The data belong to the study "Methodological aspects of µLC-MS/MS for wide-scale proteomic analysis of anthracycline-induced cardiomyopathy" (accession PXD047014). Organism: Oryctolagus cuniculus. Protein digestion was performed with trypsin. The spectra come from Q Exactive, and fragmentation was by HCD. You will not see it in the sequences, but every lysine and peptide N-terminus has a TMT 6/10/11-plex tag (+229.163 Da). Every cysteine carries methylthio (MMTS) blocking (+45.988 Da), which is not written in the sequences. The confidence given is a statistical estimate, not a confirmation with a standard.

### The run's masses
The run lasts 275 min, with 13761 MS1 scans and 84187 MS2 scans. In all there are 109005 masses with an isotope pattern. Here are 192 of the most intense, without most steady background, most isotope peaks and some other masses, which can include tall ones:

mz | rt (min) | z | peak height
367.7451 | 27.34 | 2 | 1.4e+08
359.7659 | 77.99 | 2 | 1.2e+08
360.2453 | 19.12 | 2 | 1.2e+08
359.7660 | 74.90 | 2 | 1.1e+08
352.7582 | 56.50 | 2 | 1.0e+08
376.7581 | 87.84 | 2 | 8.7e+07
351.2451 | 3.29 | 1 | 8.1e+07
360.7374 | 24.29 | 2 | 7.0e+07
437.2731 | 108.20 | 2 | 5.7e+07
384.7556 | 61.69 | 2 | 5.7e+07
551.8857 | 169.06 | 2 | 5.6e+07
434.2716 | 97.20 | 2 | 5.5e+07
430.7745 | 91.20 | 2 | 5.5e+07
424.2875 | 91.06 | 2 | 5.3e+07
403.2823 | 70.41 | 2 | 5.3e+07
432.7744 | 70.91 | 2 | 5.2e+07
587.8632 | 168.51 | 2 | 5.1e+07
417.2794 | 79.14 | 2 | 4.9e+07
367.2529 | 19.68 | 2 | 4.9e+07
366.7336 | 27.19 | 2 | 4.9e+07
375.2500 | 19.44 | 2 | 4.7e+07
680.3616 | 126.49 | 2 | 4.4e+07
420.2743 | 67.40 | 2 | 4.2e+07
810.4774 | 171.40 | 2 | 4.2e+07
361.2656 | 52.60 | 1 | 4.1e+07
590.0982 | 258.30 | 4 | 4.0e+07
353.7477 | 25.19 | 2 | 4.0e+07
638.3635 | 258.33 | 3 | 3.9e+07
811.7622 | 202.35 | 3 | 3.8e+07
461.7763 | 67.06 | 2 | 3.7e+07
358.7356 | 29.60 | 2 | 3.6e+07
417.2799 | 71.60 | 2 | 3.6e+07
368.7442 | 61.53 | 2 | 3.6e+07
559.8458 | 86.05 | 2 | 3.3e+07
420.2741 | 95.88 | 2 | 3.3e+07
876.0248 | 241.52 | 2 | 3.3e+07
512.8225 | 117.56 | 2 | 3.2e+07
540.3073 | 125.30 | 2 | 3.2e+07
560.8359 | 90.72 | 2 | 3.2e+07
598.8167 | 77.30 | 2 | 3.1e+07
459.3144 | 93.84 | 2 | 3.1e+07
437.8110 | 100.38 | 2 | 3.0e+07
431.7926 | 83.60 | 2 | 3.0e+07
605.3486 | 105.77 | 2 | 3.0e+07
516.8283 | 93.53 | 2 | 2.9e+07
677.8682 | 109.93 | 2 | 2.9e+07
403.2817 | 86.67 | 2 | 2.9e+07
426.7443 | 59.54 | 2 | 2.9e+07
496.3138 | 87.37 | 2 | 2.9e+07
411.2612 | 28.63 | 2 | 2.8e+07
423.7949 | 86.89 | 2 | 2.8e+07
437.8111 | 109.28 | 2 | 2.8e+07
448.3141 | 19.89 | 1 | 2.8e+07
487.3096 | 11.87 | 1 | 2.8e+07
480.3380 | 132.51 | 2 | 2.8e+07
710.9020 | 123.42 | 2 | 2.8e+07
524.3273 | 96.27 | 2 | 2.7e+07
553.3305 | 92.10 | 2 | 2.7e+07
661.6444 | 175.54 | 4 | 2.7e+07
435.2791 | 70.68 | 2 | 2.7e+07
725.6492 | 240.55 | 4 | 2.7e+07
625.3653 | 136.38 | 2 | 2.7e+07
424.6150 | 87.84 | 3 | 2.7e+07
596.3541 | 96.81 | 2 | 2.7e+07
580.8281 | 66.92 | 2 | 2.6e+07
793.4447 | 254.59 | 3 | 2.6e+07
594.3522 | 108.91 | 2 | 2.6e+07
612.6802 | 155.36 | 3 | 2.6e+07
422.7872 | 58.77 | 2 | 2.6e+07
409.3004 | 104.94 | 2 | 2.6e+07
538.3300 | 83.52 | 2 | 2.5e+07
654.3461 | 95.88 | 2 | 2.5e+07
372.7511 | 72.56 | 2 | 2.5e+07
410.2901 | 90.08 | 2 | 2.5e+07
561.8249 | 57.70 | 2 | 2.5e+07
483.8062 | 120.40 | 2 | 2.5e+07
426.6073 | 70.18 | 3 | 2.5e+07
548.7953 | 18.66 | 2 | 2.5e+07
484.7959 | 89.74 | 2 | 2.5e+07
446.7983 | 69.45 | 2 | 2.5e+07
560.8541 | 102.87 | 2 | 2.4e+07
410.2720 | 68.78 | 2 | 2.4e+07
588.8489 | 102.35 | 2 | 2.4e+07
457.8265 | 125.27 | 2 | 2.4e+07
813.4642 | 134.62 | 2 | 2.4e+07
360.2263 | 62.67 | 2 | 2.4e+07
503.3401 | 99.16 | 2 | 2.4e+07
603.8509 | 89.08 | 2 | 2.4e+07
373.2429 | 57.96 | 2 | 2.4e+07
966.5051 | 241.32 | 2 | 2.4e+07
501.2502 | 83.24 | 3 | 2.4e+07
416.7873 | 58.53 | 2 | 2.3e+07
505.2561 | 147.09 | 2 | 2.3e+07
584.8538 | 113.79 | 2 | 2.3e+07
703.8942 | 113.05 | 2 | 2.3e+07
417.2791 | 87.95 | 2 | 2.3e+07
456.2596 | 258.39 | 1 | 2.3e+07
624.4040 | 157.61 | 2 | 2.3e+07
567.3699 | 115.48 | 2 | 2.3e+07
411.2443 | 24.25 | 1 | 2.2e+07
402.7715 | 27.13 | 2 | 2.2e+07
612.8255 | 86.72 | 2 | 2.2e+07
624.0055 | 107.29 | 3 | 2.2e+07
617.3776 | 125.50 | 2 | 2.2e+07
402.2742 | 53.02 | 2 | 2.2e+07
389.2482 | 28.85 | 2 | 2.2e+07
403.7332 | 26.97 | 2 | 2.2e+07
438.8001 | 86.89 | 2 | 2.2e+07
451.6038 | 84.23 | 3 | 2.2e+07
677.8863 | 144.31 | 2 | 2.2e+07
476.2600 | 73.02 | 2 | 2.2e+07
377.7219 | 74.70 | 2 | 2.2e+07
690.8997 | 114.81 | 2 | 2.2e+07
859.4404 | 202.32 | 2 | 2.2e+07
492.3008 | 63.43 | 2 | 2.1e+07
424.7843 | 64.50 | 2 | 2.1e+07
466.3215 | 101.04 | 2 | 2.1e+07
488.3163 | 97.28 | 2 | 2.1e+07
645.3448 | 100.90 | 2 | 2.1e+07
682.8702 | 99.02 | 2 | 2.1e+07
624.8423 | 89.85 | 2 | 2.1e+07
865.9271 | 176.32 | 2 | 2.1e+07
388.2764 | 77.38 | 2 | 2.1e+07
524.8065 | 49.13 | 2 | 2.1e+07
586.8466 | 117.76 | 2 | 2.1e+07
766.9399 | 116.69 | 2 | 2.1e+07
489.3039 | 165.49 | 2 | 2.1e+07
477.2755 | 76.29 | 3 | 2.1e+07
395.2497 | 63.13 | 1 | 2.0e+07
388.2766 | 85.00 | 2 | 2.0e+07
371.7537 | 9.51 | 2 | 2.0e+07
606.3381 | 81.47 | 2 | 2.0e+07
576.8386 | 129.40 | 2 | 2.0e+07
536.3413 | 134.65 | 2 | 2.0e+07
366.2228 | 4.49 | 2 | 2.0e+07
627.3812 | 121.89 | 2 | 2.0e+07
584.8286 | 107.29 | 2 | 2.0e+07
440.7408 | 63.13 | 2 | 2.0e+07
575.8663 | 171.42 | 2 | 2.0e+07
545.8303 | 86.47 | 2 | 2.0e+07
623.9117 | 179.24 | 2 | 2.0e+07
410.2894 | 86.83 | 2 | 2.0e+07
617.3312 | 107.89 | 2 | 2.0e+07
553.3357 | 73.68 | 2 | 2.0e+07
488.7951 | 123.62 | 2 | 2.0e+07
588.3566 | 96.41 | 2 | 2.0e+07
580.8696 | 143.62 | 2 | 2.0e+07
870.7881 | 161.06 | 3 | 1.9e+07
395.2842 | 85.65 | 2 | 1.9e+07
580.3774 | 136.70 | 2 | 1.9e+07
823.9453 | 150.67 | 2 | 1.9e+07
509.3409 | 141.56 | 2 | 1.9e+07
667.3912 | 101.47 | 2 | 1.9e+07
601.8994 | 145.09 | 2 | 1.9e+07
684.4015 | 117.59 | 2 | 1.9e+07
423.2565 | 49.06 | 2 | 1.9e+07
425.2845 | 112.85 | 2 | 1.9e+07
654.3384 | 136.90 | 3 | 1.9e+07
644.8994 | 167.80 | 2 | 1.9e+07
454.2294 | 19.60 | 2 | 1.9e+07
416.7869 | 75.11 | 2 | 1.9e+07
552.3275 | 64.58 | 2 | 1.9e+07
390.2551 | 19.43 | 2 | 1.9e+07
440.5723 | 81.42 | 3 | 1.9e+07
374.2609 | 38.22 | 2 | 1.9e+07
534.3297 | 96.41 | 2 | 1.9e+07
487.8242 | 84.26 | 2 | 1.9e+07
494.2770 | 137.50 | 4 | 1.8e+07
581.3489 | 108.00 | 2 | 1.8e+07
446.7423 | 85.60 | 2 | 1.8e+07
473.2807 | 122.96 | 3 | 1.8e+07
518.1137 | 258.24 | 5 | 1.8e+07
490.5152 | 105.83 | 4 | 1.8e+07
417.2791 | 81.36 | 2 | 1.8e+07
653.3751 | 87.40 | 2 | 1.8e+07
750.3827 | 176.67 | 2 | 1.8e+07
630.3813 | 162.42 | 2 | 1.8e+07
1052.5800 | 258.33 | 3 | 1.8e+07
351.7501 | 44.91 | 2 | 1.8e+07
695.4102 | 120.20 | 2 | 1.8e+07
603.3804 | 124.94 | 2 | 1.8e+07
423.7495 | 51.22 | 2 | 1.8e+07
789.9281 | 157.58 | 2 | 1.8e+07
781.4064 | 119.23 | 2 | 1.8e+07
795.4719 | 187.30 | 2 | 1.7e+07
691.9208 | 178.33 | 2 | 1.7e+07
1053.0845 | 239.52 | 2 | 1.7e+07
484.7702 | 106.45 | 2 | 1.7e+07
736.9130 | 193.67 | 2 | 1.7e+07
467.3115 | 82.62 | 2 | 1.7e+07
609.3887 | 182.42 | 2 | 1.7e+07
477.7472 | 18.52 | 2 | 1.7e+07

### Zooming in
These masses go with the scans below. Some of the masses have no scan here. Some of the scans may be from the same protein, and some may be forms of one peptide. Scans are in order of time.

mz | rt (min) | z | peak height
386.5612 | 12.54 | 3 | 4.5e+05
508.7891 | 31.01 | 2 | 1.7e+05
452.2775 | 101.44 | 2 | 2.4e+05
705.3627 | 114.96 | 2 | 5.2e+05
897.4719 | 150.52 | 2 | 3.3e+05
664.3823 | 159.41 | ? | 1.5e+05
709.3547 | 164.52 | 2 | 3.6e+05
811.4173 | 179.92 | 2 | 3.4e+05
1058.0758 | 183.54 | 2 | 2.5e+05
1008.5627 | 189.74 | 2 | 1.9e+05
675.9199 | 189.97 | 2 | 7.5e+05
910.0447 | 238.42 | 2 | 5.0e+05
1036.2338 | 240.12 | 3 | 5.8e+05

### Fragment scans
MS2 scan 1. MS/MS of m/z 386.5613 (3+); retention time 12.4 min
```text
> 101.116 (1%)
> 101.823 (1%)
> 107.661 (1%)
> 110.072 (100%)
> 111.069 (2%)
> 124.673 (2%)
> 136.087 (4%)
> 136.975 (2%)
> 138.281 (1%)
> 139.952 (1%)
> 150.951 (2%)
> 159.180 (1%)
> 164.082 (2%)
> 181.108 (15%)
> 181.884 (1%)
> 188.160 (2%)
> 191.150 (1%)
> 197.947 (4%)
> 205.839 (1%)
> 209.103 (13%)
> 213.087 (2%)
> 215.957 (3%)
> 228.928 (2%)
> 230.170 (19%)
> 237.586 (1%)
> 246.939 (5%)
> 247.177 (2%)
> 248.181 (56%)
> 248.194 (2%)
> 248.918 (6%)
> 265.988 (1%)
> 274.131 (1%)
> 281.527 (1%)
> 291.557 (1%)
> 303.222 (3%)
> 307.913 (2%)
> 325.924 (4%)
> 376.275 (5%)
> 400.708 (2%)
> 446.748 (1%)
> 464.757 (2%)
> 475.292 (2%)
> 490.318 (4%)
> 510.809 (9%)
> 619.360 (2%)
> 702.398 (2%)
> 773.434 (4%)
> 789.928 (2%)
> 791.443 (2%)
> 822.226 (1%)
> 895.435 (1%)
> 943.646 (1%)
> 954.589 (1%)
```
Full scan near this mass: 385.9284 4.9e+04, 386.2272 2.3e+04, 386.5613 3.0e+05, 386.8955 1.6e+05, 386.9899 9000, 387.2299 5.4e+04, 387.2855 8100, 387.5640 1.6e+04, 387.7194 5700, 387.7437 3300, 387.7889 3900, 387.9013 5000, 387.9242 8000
Interpretation: no reliable match

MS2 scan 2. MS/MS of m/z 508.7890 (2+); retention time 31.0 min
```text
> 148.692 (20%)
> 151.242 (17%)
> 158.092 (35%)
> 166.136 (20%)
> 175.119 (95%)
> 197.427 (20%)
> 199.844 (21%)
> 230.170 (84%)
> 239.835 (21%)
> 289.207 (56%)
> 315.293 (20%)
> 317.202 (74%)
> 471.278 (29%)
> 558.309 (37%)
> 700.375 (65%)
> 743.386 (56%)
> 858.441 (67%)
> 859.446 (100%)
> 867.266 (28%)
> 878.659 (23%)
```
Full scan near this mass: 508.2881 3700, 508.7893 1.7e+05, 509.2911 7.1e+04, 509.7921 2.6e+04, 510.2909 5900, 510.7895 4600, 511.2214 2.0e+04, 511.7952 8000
Interpretation: SPGSQGVR, probability 80%
Annotation: y1 (175.119), tag ion (230.170), b1 (317.202), y7 (700.375), a1 (289.207), b6 (743.386), b4 (558.309), y1-NH3 (158.092), b3 (471.278)

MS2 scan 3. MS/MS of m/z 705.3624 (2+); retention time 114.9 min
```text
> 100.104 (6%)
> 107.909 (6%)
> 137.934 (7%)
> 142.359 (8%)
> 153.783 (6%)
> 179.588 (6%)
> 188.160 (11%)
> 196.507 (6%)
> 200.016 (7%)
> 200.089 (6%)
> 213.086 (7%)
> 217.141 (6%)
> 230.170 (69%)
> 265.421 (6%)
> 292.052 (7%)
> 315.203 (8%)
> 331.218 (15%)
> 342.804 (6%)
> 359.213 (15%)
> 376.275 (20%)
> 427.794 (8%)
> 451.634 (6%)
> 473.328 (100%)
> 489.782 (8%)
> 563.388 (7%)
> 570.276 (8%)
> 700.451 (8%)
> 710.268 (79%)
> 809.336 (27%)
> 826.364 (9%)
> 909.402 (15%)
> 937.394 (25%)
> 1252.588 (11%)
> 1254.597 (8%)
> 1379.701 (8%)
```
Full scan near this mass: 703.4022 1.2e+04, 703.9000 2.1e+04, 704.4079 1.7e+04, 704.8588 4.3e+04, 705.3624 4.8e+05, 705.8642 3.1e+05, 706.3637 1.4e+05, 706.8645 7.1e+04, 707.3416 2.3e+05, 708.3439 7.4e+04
Interpretation: ECSDVQPK, probability 98%
Annotation: y2 (473.328), b4 (710.268), tag ion (230.170), b5 (809.336), b6 (937.394), y1 (376.275), b1 (359.213), a6 (909.402), a1 (331.218), y4 (700.451)

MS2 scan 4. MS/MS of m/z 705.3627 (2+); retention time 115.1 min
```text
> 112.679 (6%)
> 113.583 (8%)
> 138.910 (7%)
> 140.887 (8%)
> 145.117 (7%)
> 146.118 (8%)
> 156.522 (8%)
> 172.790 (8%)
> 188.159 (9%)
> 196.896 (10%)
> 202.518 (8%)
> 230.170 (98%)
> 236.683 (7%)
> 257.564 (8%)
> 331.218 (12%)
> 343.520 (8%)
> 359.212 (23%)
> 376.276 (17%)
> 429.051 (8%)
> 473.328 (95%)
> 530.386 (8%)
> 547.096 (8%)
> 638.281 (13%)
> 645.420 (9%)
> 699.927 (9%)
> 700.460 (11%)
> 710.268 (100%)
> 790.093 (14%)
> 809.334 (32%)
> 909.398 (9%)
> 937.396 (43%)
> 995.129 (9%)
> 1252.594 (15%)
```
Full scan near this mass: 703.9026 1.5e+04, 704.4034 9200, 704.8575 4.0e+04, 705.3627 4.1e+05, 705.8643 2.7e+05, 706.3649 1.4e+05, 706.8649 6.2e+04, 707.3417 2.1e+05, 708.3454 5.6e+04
Same precursor as scan 3 and at about the same time. Shared peaks include scan 3's b1, b4, b5, b6, y1, y2 and y4.
Interpretation: ECSDVQPK, probability 98%
Annotation: b4 (710.268), tag ion (230.170), y2 (473.328), b6 (937.396), b5 (809.334), b1 (359.212), y1 (376.276), a1 (331.218), y4 (700.460), a6 (909.398)

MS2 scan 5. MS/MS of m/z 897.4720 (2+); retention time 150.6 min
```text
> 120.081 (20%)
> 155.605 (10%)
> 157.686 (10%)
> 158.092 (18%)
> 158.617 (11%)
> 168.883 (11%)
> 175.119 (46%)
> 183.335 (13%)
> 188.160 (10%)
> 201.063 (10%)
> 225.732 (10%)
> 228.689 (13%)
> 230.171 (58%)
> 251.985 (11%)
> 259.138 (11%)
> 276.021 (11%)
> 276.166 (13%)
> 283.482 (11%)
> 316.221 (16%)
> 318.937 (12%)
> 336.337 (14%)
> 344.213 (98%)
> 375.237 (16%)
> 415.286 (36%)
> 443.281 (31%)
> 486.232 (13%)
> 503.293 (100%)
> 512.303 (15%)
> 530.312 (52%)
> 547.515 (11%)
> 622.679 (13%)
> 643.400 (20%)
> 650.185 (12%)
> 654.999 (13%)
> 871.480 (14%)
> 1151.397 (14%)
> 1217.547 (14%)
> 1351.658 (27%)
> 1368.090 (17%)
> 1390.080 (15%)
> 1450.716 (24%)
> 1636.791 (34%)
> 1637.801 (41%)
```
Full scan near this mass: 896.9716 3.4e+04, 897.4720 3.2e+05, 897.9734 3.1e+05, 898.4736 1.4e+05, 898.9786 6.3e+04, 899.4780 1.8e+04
Interpretation: NVSLNNFSADQVTR, probability 99%
Annotation: y4 (503.293), b1 (344.213), tag ion (230.171), b3 (530.312), y1 (175.119), a2 (415.286), b2 (443.281), y12 (1351.658), y13 (1450.716), imm. F (120.081), b4 (643.400), y1-NH3 (158.092), a1 (316.221), y3 (375.237), b3-H2O (512.303), b6 (871.480), y2 (276.166), y2-NH3 (259.138)

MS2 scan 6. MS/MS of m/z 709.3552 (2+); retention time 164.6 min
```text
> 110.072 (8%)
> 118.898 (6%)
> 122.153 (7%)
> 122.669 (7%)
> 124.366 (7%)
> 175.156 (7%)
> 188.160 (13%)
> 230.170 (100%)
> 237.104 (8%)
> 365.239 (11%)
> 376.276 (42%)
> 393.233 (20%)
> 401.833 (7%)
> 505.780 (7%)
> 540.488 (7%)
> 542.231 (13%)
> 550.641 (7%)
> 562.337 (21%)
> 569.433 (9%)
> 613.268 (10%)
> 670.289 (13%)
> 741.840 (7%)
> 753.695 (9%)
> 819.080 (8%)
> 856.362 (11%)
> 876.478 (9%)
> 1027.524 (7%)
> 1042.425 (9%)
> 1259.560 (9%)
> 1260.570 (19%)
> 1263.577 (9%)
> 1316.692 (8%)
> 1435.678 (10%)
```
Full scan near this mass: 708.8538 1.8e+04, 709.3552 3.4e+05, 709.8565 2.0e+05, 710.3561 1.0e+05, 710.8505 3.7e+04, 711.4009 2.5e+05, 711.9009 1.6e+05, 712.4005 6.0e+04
Interpretation: YCAGWADK, probability 99%
Annotation: tag ion (230.170), y1 (376.276), y3 (562.337), b1 (393.233), b2 (542.231), b4 (670.289), a1 (365.239), b5 (856.362), b3 (613.268), b7 (1042.425), y6 (876.478)

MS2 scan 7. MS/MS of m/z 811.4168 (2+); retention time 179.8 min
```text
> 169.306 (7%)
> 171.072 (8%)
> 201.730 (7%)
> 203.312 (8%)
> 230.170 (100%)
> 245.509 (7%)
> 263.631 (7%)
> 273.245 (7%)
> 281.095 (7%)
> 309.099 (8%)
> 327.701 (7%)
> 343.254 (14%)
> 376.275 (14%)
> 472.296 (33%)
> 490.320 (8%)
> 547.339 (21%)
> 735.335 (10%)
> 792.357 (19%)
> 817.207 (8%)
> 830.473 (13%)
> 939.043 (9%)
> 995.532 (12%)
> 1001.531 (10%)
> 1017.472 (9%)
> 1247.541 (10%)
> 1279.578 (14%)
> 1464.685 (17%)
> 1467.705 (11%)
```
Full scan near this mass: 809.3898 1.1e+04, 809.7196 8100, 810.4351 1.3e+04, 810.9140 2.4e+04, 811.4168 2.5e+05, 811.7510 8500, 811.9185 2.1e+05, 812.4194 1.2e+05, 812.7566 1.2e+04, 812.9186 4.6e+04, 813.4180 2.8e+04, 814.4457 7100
Interpretation: LECGGGPWGNK, probability 99%
Annotation: tag ion (230.170), b2 (472.296), y3 (547.339), b6 (792.357), y1 (376.275), y10 (1279.578), b1 (343.254), y5 (830.473), b5 (735.335), y8 (1001.531), y2 (490.320)

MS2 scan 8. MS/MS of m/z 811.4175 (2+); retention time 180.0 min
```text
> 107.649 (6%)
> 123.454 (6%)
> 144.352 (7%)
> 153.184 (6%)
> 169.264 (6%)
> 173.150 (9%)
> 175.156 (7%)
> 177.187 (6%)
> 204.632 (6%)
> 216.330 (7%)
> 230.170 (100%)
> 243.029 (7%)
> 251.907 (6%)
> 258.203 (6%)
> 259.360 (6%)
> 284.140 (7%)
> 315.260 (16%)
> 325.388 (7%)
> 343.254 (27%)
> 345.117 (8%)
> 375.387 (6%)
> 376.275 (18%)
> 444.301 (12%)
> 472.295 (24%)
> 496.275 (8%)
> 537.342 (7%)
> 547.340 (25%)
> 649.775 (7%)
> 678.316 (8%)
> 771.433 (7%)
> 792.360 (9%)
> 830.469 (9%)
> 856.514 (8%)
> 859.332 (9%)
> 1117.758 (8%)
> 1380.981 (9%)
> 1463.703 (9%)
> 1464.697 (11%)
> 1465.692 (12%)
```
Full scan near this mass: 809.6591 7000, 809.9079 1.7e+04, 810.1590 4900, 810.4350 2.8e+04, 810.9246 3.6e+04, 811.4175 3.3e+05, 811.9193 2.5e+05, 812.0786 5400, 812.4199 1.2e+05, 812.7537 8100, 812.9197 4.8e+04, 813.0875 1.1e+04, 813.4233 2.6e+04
The same precursor as scan 7 and at about the same time. Recurring here: that scan's b1, b2, b6, y1, y3 and y5.
Interpretation: LECGGGPWGNK, probability 99%
Annotation: tag ion (230.170), b1 (343.254), y3 (547.340), b2 (472.295), y1 (376.275), a1 (315.260), a2 (444.301), b6 (792.360), y5 (830.469), b4 (678.316)

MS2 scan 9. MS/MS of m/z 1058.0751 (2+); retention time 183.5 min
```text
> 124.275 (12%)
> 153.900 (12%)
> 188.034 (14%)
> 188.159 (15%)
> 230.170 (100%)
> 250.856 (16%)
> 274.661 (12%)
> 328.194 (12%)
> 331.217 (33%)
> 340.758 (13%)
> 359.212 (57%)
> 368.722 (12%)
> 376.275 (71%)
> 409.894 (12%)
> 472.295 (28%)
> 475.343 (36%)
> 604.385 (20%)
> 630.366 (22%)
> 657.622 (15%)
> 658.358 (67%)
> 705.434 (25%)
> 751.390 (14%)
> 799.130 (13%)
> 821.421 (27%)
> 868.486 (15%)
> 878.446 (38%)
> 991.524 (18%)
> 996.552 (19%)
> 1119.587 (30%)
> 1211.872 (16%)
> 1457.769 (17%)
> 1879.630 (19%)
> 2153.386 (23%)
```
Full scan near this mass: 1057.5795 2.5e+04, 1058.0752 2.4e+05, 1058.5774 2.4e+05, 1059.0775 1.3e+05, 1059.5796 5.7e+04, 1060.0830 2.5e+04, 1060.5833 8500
Interpretation: ELGEYGLQQYTEVK, probability 99%
Annotation: tag ion (230.170), y1 (376.275), b4 (658.358), b1 (359.212), b6 (878.446), y2 (475.343), a1 (331.217), b8 (1119.587), b2 (472.295), b5 (821.421), y4 (705.434), a4 (630.366), y3 (604.385), y6 (996.552), b7 (991.524), y10 (1457.769), y5 (868.486)

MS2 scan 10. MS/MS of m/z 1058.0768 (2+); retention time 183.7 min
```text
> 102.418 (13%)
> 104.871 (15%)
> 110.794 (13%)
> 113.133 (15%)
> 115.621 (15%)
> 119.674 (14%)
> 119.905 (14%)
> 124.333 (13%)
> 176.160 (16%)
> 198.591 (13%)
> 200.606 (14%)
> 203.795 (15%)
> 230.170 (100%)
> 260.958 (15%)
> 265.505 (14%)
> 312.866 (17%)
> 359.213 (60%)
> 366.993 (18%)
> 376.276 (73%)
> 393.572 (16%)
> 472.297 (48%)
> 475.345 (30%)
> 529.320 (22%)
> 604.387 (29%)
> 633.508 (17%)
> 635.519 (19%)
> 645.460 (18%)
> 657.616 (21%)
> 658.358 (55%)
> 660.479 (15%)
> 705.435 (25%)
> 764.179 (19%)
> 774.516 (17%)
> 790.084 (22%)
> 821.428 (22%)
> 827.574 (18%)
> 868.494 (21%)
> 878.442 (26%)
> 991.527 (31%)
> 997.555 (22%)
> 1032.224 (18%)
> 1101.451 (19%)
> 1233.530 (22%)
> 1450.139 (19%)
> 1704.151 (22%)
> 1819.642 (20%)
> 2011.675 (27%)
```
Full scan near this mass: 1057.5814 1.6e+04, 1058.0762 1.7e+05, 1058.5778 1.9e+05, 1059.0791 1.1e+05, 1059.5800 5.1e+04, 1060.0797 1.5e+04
Same precursor as scan 9 and at about the same time. The peaks in common include that scan's b5, b6, b7, y1, y2, y3, y4 and y5.
Interpretation: ELGEYGLQQYTEVK, probability 99%
Annotation: tag ion (230.170), y1 (376.276), b1 (359.213), b4 (658.358), b2 (472.297), b7 (991.527), y2 (475.345), y3 (604.387), b6 (878.442), y4 (705.435), b3 (529.320), b5 (821.428), y5 (868.494)

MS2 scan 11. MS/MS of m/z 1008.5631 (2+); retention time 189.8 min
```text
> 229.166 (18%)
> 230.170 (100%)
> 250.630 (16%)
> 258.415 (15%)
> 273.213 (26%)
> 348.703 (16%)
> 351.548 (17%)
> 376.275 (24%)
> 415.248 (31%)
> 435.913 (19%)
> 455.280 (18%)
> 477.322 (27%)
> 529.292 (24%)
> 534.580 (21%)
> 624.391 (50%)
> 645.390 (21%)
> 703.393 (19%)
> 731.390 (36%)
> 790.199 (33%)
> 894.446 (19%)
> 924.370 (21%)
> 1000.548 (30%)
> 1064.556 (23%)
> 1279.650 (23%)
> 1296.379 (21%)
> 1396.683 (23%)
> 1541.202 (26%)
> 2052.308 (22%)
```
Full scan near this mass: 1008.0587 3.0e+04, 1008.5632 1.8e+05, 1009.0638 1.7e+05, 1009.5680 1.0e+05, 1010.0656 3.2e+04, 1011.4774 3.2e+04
Interpretation: ANNTTYGLSAGIFTK, probability 99%
Annotation: tag ion (230.170), y3 (624.391), b5 (731.390), b2 (415.248), y2 (477.322), a1 (273.213), b3 (529.292), y1 (376.275), b8 (1064.556), b11 (1279.650), a5 (703.393), b6 (894.446)

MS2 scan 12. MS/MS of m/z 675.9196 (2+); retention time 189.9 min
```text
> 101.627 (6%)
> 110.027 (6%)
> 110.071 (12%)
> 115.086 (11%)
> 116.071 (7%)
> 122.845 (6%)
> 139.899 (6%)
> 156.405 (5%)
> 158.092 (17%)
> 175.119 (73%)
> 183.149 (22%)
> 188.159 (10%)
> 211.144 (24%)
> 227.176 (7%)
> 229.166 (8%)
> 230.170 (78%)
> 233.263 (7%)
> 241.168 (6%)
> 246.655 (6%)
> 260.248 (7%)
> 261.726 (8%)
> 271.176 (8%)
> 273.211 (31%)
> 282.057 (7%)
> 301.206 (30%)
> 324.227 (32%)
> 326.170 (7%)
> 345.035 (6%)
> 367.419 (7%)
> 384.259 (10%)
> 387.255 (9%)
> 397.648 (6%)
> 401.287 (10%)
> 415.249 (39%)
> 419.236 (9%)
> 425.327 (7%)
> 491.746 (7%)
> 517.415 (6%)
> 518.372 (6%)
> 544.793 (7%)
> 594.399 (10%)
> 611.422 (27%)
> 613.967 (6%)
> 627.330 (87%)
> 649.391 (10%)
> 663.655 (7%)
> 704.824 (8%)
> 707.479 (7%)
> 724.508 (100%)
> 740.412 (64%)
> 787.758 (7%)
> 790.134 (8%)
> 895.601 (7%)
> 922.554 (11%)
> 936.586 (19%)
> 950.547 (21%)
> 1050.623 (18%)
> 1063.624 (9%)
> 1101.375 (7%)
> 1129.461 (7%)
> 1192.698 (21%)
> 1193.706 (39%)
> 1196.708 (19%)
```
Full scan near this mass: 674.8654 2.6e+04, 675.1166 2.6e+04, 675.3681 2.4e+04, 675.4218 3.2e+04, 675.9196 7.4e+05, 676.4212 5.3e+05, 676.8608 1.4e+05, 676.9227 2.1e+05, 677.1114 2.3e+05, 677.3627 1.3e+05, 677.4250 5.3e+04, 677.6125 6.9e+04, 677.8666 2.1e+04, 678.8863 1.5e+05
Interpretation: ANPDLPILIR, probability 99%
Annotation: y6 (724.508), b4 (627.330), tag ion (230.170), y1 (175.119), b5 (740.412), b2 (415.249), internal LPI (324.227), a1 (273.211), b1 (301.206), y5 (611.422), internal LP (211.144), internal LP-CO (183.149), b7 (950.547), y8 (936.586), y9 (1050.623), y1-NH3 (158.092), a7 (922.554), y3-NH3 (384.259), internal PDLPIL (649.391), y3 (401.287), y5-NH3 (594.399), b8 (1063.624), a2 (387.255), y2-NH3 (271.176), internal PDL (326.170), y6-NH3 (707.479), internal IL (227.176)

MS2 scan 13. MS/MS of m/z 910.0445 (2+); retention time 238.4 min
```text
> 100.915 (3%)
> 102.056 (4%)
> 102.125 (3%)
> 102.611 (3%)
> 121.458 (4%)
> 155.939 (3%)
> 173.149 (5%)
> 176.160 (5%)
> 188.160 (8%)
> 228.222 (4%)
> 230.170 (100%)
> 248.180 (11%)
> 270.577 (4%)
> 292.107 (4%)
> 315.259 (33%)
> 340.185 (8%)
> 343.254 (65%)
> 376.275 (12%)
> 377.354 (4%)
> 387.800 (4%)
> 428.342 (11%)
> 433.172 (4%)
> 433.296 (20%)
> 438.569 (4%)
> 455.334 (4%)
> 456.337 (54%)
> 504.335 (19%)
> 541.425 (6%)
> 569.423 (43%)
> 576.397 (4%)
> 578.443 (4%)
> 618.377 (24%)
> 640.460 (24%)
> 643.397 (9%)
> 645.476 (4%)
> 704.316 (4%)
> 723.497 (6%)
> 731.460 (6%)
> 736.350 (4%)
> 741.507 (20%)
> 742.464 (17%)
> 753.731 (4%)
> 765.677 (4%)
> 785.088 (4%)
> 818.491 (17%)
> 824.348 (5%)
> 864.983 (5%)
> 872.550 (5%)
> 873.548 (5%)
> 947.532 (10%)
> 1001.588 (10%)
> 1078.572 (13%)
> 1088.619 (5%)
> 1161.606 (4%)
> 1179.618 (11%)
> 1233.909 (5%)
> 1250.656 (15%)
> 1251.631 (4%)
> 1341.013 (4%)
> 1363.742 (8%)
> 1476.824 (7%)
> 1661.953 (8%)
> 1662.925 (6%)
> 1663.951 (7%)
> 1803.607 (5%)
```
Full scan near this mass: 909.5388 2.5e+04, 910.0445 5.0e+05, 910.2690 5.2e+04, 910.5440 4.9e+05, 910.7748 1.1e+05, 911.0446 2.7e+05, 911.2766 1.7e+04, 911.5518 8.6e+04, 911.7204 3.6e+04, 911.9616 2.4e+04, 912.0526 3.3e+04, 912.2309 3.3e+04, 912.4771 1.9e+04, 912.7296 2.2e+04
Interpretation: LLLATMESLNAGK, probability 99%
Annotation: tag ion (230.170), b1 (343.254), b2 (456.337), b3 (569.423), a1 (315.259), b4 (640.460), y4 (618.377), b5 (741.507), y2 (433.296), y3 (504.335), y6 (818.491), y10 (1250.656), y8 (1078.572), y1 (376.275), a2 (428.342), y9 (1179.618), b7 (1001.588), y7 (947.532), y11 (1363.742), y12 (1476.824), b5-H2O (723.497), y5 (731.460), a3 (541.425), b8 (1088.619), b6 13C (873.548), b6 (872.550), y9-H2O (1161.606), internal ATME (433.172), imm. E (102.056)

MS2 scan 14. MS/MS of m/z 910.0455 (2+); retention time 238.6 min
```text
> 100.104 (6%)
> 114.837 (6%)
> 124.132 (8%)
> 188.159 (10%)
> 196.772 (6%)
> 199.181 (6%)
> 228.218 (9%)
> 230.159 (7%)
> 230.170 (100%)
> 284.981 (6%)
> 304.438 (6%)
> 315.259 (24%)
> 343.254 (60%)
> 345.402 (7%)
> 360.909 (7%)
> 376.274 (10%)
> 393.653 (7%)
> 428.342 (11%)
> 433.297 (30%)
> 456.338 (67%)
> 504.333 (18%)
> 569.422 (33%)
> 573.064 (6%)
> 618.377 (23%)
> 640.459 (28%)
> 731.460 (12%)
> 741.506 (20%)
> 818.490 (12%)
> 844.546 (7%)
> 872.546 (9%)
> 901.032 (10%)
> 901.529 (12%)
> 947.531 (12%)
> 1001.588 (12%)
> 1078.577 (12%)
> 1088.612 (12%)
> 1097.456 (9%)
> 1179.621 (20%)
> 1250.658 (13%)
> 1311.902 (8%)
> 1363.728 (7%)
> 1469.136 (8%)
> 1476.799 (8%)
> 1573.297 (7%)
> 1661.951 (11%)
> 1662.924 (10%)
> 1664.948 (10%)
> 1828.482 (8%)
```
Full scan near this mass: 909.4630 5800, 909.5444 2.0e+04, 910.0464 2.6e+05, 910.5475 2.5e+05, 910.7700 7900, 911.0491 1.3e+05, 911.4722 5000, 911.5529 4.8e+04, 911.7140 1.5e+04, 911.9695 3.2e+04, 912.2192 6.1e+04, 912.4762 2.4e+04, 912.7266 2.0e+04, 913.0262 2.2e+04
Same precursor as scan 13 and at about the same time. Shared peaks include scan 13's y4, y5, y6, y7, y8, y9, y10 and y11.
Interpretation: LLLATMESLNAGK, probability 99%
Annotation: tag ion (230.170), b2 (456.338), b1 (343.254), b3 (569.422), y2 (433.297), b4 (640.459), a1 (315.259), y4 (618.377), y9 (1179.621), b5 (741.506), y3 (504.333), y10 (1250.658), y7 (947.531), y8 (1078.577), prec-NH3(2+) (901.529), y6 (818.490), b7 (1001.588), y5 (731.460), b8 (1088.612), a2 (428.342), y1 (376.274), prec-H2O(2+) (901.032), b6 (872.546), a6 (844.546), y11 (1363.728)

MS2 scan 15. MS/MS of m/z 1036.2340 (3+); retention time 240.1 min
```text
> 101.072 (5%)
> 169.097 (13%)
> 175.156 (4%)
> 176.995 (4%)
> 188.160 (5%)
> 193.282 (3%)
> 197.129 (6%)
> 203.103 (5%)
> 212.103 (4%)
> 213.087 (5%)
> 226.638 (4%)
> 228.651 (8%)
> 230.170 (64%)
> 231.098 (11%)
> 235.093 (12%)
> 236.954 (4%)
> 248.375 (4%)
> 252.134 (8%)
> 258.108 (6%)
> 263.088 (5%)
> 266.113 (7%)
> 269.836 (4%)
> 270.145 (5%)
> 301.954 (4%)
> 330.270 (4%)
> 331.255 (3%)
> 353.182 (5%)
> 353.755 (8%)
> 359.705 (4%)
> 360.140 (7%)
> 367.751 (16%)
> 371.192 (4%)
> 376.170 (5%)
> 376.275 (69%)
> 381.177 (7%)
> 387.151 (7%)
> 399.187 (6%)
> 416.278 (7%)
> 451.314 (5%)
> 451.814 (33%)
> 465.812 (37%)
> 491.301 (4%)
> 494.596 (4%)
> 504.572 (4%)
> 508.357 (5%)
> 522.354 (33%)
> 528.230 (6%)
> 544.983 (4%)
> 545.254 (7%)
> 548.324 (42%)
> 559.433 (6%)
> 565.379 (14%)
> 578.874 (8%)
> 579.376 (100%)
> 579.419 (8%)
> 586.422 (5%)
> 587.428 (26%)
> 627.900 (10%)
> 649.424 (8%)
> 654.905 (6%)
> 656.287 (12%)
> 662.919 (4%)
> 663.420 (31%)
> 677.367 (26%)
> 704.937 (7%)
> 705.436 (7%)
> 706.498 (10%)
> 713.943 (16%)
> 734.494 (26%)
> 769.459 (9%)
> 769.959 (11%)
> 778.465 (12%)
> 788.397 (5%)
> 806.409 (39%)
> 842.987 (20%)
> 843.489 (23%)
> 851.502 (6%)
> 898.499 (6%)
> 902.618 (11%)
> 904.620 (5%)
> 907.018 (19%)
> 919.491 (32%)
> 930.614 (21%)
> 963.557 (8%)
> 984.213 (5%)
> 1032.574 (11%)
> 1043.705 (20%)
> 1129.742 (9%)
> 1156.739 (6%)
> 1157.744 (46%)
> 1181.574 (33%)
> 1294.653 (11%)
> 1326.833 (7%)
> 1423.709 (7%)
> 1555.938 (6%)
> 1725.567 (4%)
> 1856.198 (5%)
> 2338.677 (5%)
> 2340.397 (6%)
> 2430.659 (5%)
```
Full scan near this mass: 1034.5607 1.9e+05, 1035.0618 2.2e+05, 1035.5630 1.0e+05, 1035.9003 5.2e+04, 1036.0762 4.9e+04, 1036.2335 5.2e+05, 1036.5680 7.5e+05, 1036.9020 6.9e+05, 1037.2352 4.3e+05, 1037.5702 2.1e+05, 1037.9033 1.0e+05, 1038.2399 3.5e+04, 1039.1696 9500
Interpretation: KFPVLNPATEEQICLIEEGDK, probability 99%
Annotation: b6(2+) (579.376), y1 (376.275), tag ion (230.170), b6 (1157.744), y3 (548.324), y5 (806.409), b4(2+) (465.812), y8 (1181.574), b5(2+) (522.354), y6 (919.491), b8(2+) (663.420), b2 (734.494), y4 (677.367), b1 (587.428), b11(2+) 13C (843.489), b4 (930.614), b5 (1043.705), b11(2+) (842.987), b12(2+) (907.018), b2(2+) (367.751), b9(2+) (713.943), internal PA (169.097), b10(2+) (778.465), internal PATEEQ (656.287), internal IC-CO (235.093), y7 (1032.574), a4 (902.618), internal TE (231.098), b10-NH3(2+) (769.959), y9 (1294.653), b7(2+) (627.900), a2 (706.498), b10-H2O(2+) (769.459), a6 (1129.742), internal PAT-H2O (252.134), b13(2+) (963.557), internal TEE (360.140), internal EEQ (387.151), b9-NH3(2+) (705.436), b3(2+) (416.278), b9-H2O(2+) (704.937), internal PATE (399.187), internal EQ (258.108), b8-NH3(2+) (654.905), b12-NH3(2+) (898.499), internal PATEE (528.230), a1 (559.433), internal PV (197.129), imm. Q (101.072), internal EQI-H2O (353.182), y5-H2O (788.397), internal IC (263.088), internal PAT (270.145), internal TE-CO (203.103), internal ICL (376.170), internal TE-H2O (213.087), y2 (491.301), internal EQI (371.192), internal NP (212.103)

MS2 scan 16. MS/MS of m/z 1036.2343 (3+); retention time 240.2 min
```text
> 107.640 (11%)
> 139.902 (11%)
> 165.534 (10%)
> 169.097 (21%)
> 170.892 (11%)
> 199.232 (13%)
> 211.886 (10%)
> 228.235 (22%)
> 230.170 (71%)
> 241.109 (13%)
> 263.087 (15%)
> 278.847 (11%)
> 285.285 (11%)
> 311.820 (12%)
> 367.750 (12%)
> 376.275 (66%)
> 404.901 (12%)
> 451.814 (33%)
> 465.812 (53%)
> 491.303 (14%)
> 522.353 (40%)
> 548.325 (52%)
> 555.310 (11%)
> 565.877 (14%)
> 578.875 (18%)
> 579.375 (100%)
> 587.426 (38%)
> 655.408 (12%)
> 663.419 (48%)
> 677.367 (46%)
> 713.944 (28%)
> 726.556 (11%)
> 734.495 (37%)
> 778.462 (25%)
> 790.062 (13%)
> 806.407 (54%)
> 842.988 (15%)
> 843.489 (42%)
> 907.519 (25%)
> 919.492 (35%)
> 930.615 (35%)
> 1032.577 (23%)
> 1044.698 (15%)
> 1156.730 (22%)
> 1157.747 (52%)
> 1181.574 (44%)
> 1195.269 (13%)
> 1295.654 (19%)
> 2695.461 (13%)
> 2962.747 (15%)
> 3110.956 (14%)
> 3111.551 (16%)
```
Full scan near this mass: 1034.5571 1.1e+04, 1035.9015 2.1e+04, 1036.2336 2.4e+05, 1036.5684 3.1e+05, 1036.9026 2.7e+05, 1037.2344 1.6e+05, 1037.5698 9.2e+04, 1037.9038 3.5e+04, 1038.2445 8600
The same precursor as scan 15 and at about the same time. The peaks in common include that scan's y1, y2, y3, y4, y5, y6, y7 and y8.
Interpretation: KFPVLNPATEEQICLIEEGDK, probability 99%
Annotation: b6(2+) (579.375), tag ion (230.170), y1 (376.275), y5 (806.407), b4(2+) (465.812), b6 (1157.747), y3 (548.325), b8(2+) (663.419), y4 (677.367), y8 (1181.574), b5(2+) (522.353), b1 (587.426), b2 (734.495), b4 (930.615), y6 (919.492), b9(2+) (713.944), b10(2+) (778.462), y7 (1032.577), internal PA (169.097), b11(2+) (842.988), internal IC (263.087), y2 (491.303), b2(2+) (367.750)

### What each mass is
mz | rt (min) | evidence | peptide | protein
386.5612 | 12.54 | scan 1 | not assigned | -
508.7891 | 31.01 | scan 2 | SPGSQGVR (uncertain) | NDUFA2, if the peptide is right
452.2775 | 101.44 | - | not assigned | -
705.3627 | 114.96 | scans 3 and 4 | ECSDVQPK | NDUFA2
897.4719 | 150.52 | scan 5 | NVSLNNFSADQVTR | NDUFA2
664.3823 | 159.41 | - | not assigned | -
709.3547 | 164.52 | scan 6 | YCAGWADK | ALDH1A1
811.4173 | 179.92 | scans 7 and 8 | LECGGGPWGNK | ALDH1A1
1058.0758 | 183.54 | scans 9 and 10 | ELGEYGLQQYTEVK | ALDH1A1
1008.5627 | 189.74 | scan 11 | ANNTTYGLSAGIFTK | ALDH1A1
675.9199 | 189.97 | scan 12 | ANPDLPILIR | NDUFA2
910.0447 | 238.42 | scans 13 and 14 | LLLATMESLNAGK | ALDH1A1
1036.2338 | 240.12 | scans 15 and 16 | KFPVLNPATEEQICLIEEGDK | ALDH1A1

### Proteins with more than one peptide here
- Scans 3, 4, 5 and 12: 3 peptides of NADH dehydrogenase [ubiquinone] 1 alpha subcomplex subunit 2 (NDUFA2, G1SLD1). These scans cover residues 47-64 and 76-89 of its 99 residues. Scan 2 may belong here too.
- Scans 6, 7, 8, 9, 10, 11, 13, 14, 15 and 16: 6 peptides of Aldehyde dehydrogenase 1A1 (ALDH1A1, Q8MI17). These scans cover residues 32-52, 96-108, 127-134, 363-373, 416-430 and 472-485 of its 496 residues.